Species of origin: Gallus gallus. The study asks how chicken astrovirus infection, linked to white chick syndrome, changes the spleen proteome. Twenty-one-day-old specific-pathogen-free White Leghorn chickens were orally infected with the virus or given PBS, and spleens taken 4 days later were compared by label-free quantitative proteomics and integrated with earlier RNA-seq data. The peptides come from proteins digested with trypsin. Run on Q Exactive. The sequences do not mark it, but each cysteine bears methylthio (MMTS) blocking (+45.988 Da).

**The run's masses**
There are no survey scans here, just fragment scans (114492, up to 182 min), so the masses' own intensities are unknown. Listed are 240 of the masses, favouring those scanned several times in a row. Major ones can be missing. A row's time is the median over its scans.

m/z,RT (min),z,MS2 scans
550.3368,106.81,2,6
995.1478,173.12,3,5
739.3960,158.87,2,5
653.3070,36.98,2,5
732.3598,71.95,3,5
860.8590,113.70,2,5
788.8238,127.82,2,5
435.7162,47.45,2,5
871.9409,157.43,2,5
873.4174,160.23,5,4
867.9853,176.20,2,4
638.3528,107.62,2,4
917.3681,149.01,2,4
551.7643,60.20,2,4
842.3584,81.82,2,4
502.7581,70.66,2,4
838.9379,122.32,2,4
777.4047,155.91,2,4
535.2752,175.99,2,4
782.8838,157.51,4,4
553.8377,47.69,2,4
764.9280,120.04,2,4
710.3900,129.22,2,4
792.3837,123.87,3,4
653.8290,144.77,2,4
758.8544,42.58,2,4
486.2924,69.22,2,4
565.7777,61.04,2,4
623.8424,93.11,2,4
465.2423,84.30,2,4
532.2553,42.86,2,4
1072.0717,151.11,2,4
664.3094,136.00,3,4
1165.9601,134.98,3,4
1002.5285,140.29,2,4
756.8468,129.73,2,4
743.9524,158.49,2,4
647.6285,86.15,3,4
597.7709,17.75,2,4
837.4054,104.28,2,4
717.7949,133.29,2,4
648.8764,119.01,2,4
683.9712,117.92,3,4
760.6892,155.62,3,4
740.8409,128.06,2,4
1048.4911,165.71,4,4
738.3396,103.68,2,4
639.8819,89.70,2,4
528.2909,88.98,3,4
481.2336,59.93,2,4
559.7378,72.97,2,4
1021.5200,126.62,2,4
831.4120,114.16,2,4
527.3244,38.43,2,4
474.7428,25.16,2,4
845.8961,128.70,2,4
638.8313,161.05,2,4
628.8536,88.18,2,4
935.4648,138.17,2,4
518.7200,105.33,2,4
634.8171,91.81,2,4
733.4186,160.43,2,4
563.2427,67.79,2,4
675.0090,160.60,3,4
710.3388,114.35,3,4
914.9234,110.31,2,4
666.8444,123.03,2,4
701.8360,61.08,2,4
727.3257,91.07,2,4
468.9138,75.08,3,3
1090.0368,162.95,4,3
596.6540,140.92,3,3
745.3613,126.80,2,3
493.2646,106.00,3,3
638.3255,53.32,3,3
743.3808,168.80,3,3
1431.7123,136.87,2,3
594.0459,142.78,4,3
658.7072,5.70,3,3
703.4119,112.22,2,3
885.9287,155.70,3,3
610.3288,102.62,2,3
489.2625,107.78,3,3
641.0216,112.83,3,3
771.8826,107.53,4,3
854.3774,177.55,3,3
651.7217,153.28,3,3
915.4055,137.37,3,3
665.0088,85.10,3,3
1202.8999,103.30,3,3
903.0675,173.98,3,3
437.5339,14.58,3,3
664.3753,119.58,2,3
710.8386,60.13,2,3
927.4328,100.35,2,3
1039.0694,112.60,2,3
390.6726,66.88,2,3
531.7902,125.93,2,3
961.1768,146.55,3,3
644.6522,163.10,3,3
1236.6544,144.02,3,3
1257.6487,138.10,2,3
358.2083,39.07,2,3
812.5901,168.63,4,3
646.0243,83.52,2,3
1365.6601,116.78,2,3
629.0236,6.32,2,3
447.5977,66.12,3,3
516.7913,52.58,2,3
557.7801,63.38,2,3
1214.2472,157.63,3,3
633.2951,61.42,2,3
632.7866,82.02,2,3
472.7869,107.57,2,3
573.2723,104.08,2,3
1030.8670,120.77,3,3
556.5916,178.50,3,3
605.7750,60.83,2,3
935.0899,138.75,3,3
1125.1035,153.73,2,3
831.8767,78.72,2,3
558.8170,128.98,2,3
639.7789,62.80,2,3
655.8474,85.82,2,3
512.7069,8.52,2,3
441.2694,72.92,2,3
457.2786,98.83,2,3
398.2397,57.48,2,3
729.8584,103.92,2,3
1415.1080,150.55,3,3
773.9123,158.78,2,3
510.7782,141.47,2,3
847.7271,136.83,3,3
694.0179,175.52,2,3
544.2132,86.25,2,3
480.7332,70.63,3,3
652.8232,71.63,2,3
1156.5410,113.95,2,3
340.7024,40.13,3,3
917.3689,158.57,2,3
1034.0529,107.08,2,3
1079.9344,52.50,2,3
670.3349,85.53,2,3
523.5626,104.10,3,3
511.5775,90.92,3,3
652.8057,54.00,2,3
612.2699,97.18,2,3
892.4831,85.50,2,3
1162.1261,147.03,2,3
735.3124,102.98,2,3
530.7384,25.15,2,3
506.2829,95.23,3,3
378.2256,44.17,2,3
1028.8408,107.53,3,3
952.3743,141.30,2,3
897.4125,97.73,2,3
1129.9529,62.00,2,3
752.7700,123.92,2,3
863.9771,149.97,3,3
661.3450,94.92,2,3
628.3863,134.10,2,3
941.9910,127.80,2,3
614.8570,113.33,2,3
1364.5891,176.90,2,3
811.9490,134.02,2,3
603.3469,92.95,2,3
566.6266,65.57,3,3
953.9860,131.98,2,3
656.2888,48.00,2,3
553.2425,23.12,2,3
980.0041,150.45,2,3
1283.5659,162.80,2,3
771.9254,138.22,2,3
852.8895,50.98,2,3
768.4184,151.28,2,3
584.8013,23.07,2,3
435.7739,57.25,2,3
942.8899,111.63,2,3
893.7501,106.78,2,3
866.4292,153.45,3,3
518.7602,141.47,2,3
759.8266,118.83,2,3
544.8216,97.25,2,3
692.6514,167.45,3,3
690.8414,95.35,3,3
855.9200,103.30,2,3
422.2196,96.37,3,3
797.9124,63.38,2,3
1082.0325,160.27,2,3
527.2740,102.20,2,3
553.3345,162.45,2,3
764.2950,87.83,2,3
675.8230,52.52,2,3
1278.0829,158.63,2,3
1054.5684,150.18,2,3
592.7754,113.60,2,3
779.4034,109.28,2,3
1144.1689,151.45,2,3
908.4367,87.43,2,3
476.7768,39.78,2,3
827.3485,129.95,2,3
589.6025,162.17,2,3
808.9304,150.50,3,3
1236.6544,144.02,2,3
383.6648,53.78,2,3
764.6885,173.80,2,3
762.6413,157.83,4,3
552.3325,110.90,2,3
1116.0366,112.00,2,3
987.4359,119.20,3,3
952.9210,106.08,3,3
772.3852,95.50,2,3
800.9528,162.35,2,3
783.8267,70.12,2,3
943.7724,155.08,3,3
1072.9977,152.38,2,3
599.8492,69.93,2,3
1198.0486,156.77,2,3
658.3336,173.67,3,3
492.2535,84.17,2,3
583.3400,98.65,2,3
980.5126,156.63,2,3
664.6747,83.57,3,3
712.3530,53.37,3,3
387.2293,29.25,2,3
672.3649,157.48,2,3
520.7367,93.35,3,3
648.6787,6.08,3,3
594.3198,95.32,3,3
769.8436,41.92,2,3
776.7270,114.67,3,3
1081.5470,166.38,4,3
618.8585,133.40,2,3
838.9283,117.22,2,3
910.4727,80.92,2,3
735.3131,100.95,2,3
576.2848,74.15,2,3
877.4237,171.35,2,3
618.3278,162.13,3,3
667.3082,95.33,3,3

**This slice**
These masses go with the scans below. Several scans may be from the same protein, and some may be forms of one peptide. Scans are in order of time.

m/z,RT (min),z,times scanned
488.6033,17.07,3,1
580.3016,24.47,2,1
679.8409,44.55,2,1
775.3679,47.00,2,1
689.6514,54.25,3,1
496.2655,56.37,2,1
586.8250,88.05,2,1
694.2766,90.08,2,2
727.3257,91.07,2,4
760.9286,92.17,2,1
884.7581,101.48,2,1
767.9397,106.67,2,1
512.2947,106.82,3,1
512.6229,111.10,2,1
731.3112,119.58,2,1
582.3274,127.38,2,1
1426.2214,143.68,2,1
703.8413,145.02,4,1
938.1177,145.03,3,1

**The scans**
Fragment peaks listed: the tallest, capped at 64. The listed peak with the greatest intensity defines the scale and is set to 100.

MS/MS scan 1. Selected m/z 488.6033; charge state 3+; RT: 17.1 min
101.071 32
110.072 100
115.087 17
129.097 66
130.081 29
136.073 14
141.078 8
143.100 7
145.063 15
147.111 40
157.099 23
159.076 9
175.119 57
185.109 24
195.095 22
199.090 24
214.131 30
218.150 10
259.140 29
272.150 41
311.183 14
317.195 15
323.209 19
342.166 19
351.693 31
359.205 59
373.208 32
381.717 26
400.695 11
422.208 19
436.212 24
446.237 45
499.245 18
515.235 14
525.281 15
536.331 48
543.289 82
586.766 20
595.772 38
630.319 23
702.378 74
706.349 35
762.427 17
Fragment ions: y(7) 702.378, b(5) 536.331, y(1) 147.111, immonium Q 101.071, y(7) 2+ 351.693, b(2) 214.131, b(7) 2+ 381.717, internal-PPK 323.209, b(7) 762.427, b(6) 2+ 317.195, b(3) 311.183, y(2) 218.150
Candidates:
1. GRPPKPEPQGTTAK (99%)
Probably mixed in: QSLGHGQHGSGSGQSPSPSR [z=4] - y(1) 175.119, y(3) 359.205, y(4) 446.237, y(5) 543.289, y(6) 630.319

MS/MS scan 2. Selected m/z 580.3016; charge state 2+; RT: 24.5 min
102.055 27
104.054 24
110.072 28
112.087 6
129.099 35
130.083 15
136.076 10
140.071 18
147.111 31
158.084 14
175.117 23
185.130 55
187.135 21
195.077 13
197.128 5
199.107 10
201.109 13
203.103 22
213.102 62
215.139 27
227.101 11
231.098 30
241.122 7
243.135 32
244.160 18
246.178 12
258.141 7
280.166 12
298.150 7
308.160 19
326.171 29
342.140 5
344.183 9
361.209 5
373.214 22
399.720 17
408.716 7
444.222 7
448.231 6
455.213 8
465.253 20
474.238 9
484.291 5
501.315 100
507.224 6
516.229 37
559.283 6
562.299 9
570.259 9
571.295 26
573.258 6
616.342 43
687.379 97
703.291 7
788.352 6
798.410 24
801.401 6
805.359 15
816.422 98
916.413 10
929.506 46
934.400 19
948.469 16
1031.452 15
Fragment ions: y(4) 501.315, y(7) 816.422, y(6) 687.379, y(8) 929.506, y(5) 616.342, internal-LE 243.135, y(1) 147.111, b(2) 231.098, b(3)-H2O 326.171, internal-TL 215.139, a(1) 102.055, precursor-H2O 2+ 571.295, y(7)-H2O 798.410, a(2) 203.103, y(8) 2+ 465.253, b(3) 344.183, b(4)-H2O 455.213, y(7) 2+ 408.716, internal-ADTR 444.222, immonium R-NH3 112.087, y(4)-NH3 484.291, internal-TL-H2O 197.128
Candidates:
1. ETLEADTRPK (99%)

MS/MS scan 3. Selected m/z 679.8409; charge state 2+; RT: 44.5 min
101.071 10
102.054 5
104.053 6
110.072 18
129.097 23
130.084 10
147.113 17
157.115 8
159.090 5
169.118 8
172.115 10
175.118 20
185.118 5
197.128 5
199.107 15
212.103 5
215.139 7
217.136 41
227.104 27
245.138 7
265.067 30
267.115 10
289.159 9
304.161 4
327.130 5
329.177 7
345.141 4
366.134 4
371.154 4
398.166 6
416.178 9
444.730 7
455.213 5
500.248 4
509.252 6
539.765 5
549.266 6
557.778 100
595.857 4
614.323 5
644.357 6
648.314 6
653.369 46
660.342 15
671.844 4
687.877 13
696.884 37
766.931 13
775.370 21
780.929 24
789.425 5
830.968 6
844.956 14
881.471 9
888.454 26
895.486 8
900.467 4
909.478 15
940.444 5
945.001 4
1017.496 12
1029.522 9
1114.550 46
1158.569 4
Fragment ions: y(9) 2+ 557.778, y(9) 1114.550, a(2) 217.136, y(7) 888.454, y(6) 775.370, y(1) 175.118, y(5) 660.342, y(8) 1017.496, immonium Q 101.071, y(7) 2+ 444.730, immonium M 104.053, y(9)-NH3 2+ 549.266, y(8) 2+ 509.252, internal-PEID 455.213, y(10) 2+ 614.323, immonium E 102.054, y(8)-H2O 2+ 500.248
Candidates:
1. MLPEIDQNKDR (99%)

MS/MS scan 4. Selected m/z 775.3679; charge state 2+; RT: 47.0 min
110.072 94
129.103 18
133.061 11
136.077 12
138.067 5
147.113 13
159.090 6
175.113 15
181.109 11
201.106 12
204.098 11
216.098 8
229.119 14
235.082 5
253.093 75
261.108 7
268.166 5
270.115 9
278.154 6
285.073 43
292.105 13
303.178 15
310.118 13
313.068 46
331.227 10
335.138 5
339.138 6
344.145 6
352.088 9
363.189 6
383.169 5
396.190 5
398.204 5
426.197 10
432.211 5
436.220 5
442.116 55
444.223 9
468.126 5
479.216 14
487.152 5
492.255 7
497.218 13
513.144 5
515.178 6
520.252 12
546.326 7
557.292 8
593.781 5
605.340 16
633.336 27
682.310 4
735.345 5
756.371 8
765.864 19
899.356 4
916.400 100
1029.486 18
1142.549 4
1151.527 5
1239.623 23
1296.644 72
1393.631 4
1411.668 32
Fragment ions: y(7) 916.400, immonium H 110.072, b(2) 253.093, y(11) 1296.644, y(12) 1411.668, b(6) 633.336, y(10) 1239.623, precursor-H2O 2+ 765.864, y(8) 1029.486, a(6) 605.340, y(2) 303.178, b(3)-H2O 292.105, b(3) 310.118, b(5) 520.252, a(5) 492.255, internal-GPL 268.166, b(2)-H2O 235.082
Candidates:
1. HDGPLLPEEEEQR picked at isotope +1 (99%)

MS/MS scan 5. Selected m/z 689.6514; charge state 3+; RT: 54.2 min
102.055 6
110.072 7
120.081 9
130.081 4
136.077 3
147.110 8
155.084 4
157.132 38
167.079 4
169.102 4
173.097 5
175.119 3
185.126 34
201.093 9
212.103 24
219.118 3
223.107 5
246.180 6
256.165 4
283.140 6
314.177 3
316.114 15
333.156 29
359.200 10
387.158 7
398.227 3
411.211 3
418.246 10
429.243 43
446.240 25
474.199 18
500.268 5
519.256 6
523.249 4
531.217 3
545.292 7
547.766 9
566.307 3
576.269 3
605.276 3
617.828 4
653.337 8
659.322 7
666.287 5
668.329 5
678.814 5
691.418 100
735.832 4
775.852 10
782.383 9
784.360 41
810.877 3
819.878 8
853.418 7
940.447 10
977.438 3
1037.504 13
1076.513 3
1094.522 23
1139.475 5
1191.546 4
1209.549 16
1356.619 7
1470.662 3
Fragment ions: y(4) 429.243, y(15) 2+ 784.360, a(2) 157.132, b(2) 185.126, internal-PN 212.103, y(11) 1094.522, internal-PNFD 474.199, y(12) 1209.549, internal-AED 316.114, y(10) 1037.504, y(15)-NH3 2+ 775.852, y(9) 940.447, immonium F 120.081, y(7) 782.383, y(11) 2+ 547.766, y(6) 653.337, y(16) 2+ 819.878, y(1) 147.110, immonium H 110.072, y(13) 1356.619, y(8) 853.418, y(10) 2+ 519.256, internal-APN 283.140, immonium E 102.055, y(13) 2+ 678.814, y(14) 2+ 735.832, y(12)-H2O 1191.546, y(19) 2+ 977.438, y(14) 1470.662, y(5) 566.307, internal-PNFDG 531.217, y(16)-H2O 2+ 810.877, y(11)-H2O 1076.513, y(12) 2+ 605.276
Candidates:
1. LAEDAPNFDGPSAESHPGQK (99%)

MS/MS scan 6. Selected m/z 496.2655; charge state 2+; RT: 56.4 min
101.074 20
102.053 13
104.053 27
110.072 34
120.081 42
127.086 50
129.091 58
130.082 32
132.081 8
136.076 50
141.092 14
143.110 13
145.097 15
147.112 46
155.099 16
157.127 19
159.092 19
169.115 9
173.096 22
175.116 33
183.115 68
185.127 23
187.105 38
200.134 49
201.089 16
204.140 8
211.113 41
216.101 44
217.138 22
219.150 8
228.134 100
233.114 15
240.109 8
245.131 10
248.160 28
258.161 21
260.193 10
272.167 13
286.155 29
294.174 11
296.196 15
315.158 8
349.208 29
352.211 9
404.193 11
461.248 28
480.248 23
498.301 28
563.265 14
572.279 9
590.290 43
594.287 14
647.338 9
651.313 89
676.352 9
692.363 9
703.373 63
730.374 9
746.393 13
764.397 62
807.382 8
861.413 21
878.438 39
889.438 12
Fragment ions: b(2) 228.134, y(6) 651.313, y(7) 764.397, y(1) 147.112, y(8) 878.438, y(3) 349.208, y(2) 248.160, immonium M 104.053, y(4) 480.248, y(8)-NH3 861.413, y(5) 594.287, y(7)-H2O 746.393
Candidates:
1. LNIGNMTTK (99%)

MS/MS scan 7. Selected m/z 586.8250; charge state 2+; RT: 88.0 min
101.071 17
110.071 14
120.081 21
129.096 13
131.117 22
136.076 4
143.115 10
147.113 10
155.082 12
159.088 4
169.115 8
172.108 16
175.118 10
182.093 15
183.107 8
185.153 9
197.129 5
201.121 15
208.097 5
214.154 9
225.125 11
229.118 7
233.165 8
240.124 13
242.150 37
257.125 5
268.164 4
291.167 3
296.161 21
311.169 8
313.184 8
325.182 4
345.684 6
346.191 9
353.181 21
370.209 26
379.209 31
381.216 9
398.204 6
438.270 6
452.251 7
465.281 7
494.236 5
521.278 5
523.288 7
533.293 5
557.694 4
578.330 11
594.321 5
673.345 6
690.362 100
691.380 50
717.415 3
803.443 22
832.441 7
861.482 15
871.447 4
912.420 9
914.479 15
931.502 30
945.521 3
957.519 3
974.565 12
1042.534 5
Fragment ions: y(6) 690.362, b(2) 242.150, y(3) 379.209, y(8) 931.502, b(3) 370.209, y(7) 803.443, immonium F 120.081, b(3)-NH3 353.181, immonium Q 101.071, y(8)-NH3 914.479, b(2)-NH3 225.125, y(1) 175.118, a(2) 214.154, b(4)-H2O 465.281, y(6) 2+ 345.684, internal-QLPV 438.270, y(9)-NH3 1042.534, internal-PV 197.129, y(9)-H2O 2+ 521.278, internal-QQ 257.125, y(4) 494.236
Candidates:
1. LQQLPVDFGR (99%)
Probably mixed in: QALGIPAAASFK [z=2] - y(1) 147.113, y(3) 381.216, y(4) 452.251, y(5) 523.288, y(6) 594.321, y(7) 691.380, y(9) 861.482, y(10) 974.565

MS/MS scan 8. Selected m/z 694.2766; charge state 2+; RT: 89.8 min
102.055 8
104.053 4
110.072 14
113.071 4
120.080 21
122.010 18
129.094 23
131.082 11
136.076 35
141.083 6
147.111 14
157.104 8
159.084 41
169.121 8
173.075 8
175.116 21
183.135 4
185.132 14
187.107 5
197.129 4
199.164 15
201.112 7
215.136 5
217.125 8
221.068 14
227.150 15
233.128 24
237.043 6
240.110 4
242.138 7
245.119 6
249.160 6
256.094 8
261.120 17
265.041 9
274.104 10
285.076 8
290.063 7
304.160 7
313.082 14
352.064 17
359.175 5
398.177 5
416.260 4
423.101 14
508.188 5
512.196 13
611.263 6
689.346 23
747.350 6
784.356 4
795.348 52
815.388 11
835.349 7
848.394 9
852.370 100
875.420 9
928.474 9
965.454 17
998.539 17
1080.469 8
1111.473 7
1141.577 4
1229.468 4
Fragment ions: y(8) 852.370, y(7) 795.348, y(1) 175.116, internal-SCD 352.064, y(9) 965.454, b(4) 423.101, y(4) 512.196, a(2) 131.082, y(10) 1080.469, b(3)-H2O 290.063, y(8)-NH3 835.349, y(5) 611.263, y(7) 2+ 398.177, y(11) 1229.468
Candidates:
1. ASCDLGPSVSCTR (99%)

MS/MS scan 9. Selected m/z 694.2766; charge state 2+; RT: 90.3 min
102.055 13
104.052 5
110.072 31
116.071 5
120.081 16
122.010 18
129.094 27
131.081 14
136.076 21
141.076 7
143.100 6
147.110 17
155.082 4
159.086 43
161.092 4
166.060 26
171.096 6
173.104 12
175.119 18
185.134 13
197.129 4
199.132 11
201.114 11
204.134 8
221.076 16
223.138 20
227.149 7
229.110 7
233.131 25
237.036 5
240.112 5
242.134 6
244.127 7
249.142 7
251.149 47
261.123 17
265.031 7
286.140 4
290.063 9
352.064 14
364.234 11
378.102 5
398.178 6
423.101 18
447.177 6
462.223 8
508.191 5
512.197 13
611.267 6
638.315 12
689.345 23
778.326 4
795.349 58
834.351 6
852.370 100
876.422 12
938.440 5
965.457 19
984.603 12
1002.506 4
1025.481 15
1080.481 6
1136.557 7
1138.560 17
The same precursor as scan 8. Shared peaks include scan 8's y(1), y(4), y(5), y(7), y(7) 2+, y(8), y(9) and y(10).
Fragment ions: y(8) 852.370, y(7) 795.349, y(9) 965.457, b(4) 423.101, y(1) 175.119, internal-SCD 352.064, a(2) 131.081, y(4) 512.197, b(3)-H2O 290.063, y(10) 1080.481, y(7) 2+ 398.178, y(5) 611.267, y(7)-NH3 778.326, internal-DLG 286.140
Candidates:
1. ASCDLGPSVSCTR (99%)

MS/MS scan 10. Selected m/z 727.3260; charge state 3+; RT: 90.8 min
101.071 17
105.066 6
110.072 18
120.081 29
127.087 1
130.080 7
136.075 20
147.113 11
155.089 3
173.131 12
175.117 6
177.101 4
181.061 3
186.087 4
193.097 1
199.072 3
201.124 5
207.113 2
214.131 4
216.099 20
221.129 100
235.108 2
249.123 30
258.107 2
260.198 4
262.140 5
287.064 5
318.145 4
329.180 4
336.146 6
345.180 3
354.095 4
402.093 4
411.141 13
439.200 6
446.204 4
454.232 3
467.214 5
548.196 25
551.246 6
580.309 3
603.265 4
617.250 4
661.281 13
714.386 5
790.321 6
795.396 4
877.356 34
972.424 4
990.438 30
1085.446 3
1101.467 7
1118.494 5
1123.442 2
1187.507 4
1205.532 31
Fragment ions: no assignments
Candidates: none found

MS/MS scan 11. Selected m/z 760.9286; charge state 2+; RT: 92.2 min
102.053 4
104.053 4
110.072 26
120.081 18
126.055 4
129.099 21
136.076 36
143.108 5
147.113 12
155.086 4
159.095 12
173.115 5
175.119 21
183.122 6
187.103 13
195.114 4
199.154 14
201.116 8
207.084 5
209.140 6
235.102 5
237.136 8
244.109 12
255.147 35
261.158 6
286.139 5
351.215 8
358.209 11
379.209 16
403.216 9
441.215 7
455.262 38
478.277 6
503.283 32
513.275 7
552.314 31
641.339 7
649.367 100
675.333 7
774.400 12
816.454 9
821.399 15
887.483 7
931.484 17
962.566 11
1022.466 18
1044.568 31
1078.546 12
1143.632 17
Fragment ions: y(7) 649.367, y(5) 455.262, y(6) 552.314, y(1) 147.113, y(4) 358.209, y(10) 962.566, y(3) 261.158
Candidates:
1. VSGSGGLSLLPPPPGGK picked at isotope +1 (90%)

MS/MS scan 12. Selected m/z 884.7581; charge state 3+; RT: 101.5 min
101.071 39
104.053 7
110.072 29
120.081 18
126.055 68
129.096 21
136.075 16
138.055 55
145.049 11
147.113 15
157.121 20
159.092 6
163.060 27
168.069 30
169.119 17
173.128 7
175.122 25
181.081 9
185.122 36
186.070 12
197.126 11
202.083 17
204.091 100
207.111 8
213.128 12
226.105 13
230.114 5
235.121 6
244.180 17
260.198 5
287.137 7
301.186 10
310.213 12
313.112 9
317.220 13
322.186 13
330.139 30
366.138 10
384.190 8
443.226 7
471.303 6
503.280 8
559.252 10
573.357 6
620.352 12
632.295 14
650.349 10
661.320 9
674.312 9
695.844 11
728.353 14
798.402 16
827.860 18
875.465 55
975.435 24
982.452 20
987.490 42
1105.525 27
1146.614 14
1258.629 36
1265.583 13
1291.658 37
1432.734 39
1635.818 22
Fragment ions: y(8) 875.465, immonium Q 101.071, y(12) 1258.629, b(3) 330.139, immonium H 110.072, y(21) 2+ 1105.525, immonium F 120.081, b(2) 202.083, y(1) 147.113, b(12) 2+ 632.295, y(3) 317.220, y(6) 650.349, internal-PQFGE 559.252, b(3)-NH3 313.112, y(5) 503.280, internal-PSAQ 384.190, b(4) 443.226, immonium M 104.053, internal-SAQ 287.137
Candidates:
1. SNQLFN[Deamidated]GHGGHLMPSAQPQFGELGK (85%)
2. other (15%)

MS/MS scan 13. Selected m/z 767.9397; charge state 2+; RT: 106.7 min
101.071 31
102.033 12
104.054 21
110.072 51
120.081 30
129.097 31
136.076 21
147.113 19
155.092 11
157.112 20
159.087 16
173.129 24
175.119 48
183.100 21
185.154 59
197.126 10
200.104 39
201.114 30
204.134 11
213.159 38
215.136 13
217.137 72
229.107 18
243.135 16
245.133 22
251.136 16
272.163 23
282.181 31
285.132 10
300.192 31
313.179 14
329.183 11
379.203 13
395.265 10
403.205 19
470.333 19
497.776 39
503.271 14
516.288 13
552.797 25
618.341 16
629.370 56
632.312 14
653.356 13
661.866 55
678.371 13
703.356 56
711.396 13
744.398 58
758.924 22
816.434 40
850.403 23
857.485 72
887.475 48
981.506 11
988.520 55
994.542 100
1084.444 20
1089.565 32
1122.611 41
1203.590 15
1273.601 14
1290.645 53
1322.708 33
Fragment ions: y(8) 994.542, y(7) 857.485, y(6) 744.398, y(5) 629.370, y(11) 2+ 661.866, immonium H 110.072, y(1) 175.119, y(9) 1122.611, y(8) 2+ 497.776, b(2) 213.159, y(11) 1322.708, b(3)-H2O 282.181, immonium Q 101.071, b(3) 300.192, y(9)-H2O 2+ 552.797, precursor-H2O 2+ 758.924, y(3) 403.205, y(10) 2+ 618.341, y(11)-NH3 2+ 653.356, y(4) 516.288, y(12) 2+ 711.396, internal-SLQ 329.183, b(4)-H2O 395.265
Candidates:
1. LVSLQHLDLLNNR (99%)

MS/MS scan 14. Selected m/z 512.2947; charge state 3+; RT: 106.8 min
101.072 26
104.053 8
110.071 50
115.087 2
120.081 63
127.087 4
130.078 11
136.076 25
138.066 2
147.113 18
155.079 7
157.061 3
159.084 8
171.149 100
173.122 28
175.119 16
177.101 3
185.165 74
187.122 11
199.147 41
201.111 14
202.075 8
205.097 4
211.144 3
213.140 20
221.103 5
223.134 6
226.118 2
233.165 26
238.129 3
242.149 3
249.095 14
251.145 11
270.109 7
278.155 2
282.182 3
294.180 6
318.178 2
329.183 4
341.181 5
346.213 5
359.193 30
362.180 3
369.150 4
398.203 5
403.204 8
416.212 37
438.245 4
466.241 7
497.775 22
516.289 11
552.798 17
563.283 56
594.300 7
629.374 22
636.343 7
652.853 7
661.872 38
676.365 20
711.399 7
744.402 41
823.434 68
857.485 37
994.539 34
Same neutral mass as scan 13, in a different charge state and at about the same time. The peaks in common include scan 13's y(3), y(4), y(5), y(6), y(7), y(8), y(8) 2+ and y(12) 2+.
Fragment ions: a(2) 185.165, immonium H 110.071, y(6) 744.402, y(7) 857.485, y(8) 994.539, immonium Q 101.072, y(5) 629.374, y(8) 2+ 497.775, y(9)-H2O 2+ 552.798, y(1) 175.119, y(4) 516.289, y(3) 403.204, y(12) 2+ 711.399, y(11)-H2O 2+ 652.853, internal-SLQH 466.241, internal-SLQ 329.183, b(3)-H2O 282.182
Candidates:
1. LVSLQHLDLLNNR (99%)
Probably mixed in: VVFIFGPDK [z=2] - y(1) 147.113, b(3) 346.213, y(3) 359.193, y(4) 416.212, y(5) 563.283, y(6) 676.365, y(7) 823.434

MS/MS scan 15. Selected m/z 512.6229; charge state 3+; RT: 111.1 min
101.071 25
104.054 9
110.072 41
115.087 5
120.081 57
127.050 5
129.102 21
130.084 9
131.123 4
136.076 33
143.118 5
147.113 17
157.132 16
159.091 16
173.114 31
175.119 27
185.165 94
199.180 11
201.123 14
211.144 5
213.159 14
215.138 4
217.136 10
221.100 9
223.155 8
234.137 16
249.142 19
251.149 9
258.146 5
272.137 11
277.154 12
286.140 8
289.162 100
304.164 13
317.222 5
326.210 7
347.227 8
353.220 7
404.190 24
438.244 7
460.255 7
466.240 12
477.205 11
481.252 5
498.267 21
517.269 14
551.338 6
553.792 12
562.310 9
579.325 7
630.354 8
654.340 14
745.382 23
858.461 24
Relative to scan 13, this peptide measures about 0.98 Da heavier. Shared peaks include scan 13's b(2) and y(1). Moved by the same mass: that scan's y(3) to 404.190, y(4) to 517.269, y(5) to 630.354, y(6) to 745.382, y(7) to 858.461.
Fragment ions: y(2) 289.162, a(2) 185.165, immonium H 110.072, y(1) 175.119, immonium Q 101.071, y(7) 858.461, y(3) 404.190, y(6) 745.382, y(8) 2+ 498.267, internal-SL 201.123, b(2) 213.159, y(4) 517.269, internal-SLQH 466.240, y(2)-NH3 272.137, internal-HL 251.149, y(5) 630.354, internal-HL-CO 223.155
Candidates:
1. LVSLQHLDLLN[Deamidated]NR (98%)

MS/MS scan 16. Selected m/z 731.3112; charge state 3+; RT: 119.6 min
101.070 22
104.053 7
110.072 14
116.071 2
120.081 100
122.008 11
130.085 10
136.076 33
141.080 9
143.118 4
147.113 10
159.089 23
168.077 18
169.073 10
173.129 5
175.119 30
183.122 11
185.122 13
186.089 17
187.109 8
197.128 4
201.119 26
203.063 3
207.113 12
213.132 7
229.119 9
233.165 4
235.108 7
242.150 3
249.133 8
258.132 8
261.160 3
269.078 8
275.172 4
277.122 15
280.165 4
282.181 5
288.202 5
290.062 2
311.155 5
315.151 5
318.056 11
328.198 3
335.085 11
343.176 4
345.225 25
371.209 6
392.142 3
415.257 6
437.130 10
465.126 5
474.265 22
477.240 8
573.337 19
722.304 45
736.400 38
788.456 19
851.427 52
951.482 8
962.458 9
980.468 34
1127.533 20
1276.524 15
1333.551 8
Fragment ions: no assignments
Candidates: unknown

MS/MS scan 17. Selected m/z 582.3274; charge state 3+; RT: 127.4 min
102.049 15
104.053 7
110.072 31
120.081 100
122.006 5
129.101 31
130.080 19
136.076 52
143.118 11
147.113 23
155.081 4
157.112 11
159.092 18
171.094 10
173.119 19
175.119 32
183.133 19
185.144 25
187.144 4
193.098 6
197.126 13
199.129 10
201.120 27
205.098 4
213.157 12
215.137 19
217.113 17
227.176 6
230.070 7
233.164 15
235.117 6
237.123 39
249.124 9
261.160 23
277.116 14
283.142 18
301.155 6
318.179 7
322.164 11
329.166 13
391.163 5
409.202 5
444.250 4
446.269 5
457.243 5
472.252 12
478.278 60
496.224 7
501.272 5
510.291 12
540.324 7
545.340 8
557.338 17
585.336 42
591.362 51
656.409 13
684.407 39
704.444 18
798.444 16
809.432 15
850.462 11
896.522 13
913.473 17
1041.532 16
Fragment ions: immonium F 120.081, y(4) 478.278, y(5) 591.362, b(5) 585.336, b(6) 684.407, y(1) 175.119, y(6) 704.444, b(8) 913.473, a(5) 557.338, b(7) 798.444, b(9) 1041.532, a(6) 656.409, b(4) 472.252, internal-LGF 318.179, b(8) 2+ 457.243
Candidates:
1. RDLSLVNDQLLGFVR (99%)

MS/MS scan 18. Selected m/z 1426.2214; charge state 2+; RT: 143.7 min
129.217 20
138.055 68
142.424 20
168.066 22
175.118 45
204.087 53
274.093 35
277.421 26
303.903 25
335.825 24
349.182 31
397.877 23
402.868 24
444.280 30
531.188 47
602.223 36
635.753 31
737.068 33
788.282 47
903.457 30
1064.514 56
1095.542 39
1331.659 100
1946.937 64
Fragment ions: y(13) 1331.659, y(10) 1064.514, y(1) 175.118, y(3) 349.182, b(9) 903.457
Candidates:
1. VSGELFAQAPIDQYPGIAVETVTDSSR picked at isotope +1 (60%)
2. other (40%)

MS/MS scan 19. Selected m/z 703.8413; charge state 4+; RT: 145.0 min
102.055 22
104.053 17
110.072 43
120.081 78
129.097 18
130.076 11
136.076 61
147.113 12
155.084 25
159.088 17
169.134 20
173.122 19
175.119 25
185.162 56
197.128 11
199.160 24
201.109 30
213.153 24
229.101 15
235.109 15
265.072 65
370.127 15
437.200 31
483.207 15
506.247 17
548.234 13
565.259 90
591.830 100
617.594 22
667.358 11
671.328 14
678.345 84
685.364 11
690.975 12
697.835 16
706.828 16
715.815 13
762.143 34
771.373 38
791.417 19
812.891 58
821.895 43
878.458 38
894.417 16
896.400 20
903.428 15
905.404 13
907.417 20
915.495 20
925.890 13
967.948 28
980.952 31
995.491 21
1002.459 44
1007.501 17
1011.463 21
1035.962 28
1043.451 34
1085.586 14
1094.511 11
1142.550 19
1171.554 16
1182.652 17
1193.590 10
Fragment ions: y(4) 565.259, y(5) 678.345, immonium F 120.081, immonium Y 136.076, b(15)-H2O 2+ 812.891, a(2) 185.162, b(18)-H2O 2+ 1002.459, b(15) 2+ 821.895, immonium H 110.072, b(14) 2+ 771.373, y(7) 878.458, y(3) 437.200, b(17) 2+ 967.948, y(1) 175.119, immonium E 102.055, b(18) 2+ 1011.463, y(8) 1007.501, b(16)-H2O 2+ 894.417, internal-SF 235.109, b(16) 2+ 903.428, b(12) 2+ 671.328, y(4)-NH3 548.234, b(6) 685.364, b(6)-H2O 667.358
Candidates:
1. VLSFTHPTSFHSAETYESLLQCLR (90%)

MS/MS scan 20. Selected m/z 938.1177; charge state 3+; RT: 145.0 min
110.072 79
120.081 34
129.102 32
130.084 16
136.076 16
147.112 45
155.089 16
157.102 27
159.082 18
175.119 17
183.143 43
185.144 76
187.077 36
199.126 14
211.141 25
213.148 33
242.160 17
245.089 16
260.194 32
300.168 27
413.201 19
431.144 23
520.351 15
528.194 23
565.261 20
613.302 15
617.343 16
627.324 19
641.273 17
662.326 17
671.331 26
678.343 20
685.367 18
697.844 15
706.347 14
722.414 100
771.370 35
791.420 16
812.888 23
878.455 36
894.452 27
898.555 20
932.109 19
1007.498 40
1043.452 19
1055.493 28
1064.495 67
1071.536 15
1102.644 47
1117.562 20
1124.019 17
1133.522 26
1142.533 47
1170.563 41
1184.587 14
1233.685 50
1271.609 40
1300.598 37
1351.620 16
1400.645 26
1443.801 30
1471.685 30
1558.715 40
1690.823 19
Same neutral mass as scan 19, at another charge and at about the same time. Shared peaks include scan 19's b(6), b(12) 2+, b(14) 2+, y(1), y(4), y(5), y(7) and y(8).
Fragment ions: immonium H 110.072, y(18) 2+ 1064.495, y(9) 1170.563, y(10) 1271.609, y(8) 1007.498, y(13) 1558.715, y(22) 2+ 1300.598, y(7) 878.455, b(14) 2+ 771.370, immonium F 120.081, y(12) 1471.685, y(18)-H2O 2+ 1055.493, b(12) 2+ 671.331, y(11) 1400.645, b(15)-H2O 2+ 812.888, y(4) 565.261, b(10) 1117.562, y(5) 678.343, precursor-H2O 3+ 932.109, b(6) 685.367, b(12)-H2O 2+ 662.326, y(1) 175.119, y(19)-H2O 2+ 1124.019, immonium Y 136.076, y(6) 791.420, b(13)-H2O 2+ 697.844
Candidates:
1. VLSFTHPTSFHSAETYESLLQCLR (99%)
Probably mixed in: ADEDPIMGFHQIFLLK [z=2] - y(1) 147.112, y(2) 260.194, y(4) 520.351, b(5) 528.194, b(6) 641.273, y(9) 1102.644, y(10) 1233.685

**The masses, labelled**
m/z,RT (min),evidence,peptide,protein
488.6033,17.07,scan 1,GRPPKPEPQGTTAK,PDS5A
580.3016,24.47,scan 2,ETLEADTRPK,NECAP1
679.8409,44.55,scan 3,MLPEIDQNKDR,NAT1
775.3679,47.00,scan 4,HDGPLLPEEEEQR picked at isotope +1,NAT1
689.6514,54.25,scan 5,LAEDAPNFDGPSAESHPGQK,NAT1
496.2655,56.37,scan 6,LNIGNMTTK,NECAP1
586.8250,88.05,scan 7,LQQLPVDFGR,LRRC59
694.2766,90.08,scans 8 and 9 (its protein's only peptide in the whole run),ASCDLGPSVSCTR,VKORC1 (rests on one peptide)
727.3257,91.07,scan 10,unlabelled,-
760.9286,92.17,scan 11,VSGSGGLSLLPPPPGGK picked at isotope +1,NECAP1
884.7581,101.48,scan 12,SNQLFN[Deamidated]GHGGHLMPSAQPQFGELGK,NAT1
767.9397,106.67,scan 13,LVSLQHLDLLNNR,LRRC59
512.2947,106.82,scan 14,LVSLQHLDLLNNR,LRRC59
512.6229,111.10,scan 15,LVSLQHLDLLN[Deamidated]NR,LRRC59
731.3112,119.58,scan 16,unlabelled,-
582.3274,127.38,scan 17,RDLSLVNDQLLGFVR,PDS5A
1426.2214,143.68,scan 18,VSGELFAQAPIDQYPGIAVETVTDSSR picked at isotope +1 (uncertain),"NECAP1, if the peptide is right"
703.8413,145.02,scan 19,VLSFTHPTSFHSAETYESLLQCLR,PDS5A
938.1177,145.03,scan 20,VLSFTHPTSFHSAETYESLLQCLR,PDS5A

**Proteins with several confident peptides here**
- Scans 1, 17, 19 and 20: 3 peptides of Sister chromatid cohesion protein PDS5 homolog A (PDS5A, Q5F3V3). These scans cover residues 384-398, 659-682 and 1264-1277 of its 1330 residues.
- Scans 2, 6 and 11: 3 peptides of Adaptin ear-binding coat-associated protein 1 (NECAP1, A0A8V1A2C4). These scans cover residues 175-184, 197-205 and 214-230 of its 309 residues. Scan 18 may belong here too.
- Scans 3, 4, 5 and 12: 4 peptides of Eukaryotic translation initiation factor 4 gamma 2 (NAT1, Q5KTT9). These scans cover residues 134-153, 183-195, 398-422 and 661-671 of its 864 residues.
- Scans 7, 13, 14 and 15: 2 peptides of Leucine-rich repeat-containing protein 59 (LRRC59, Q5F334). These scans cover residues 74-96 of its 339 residues.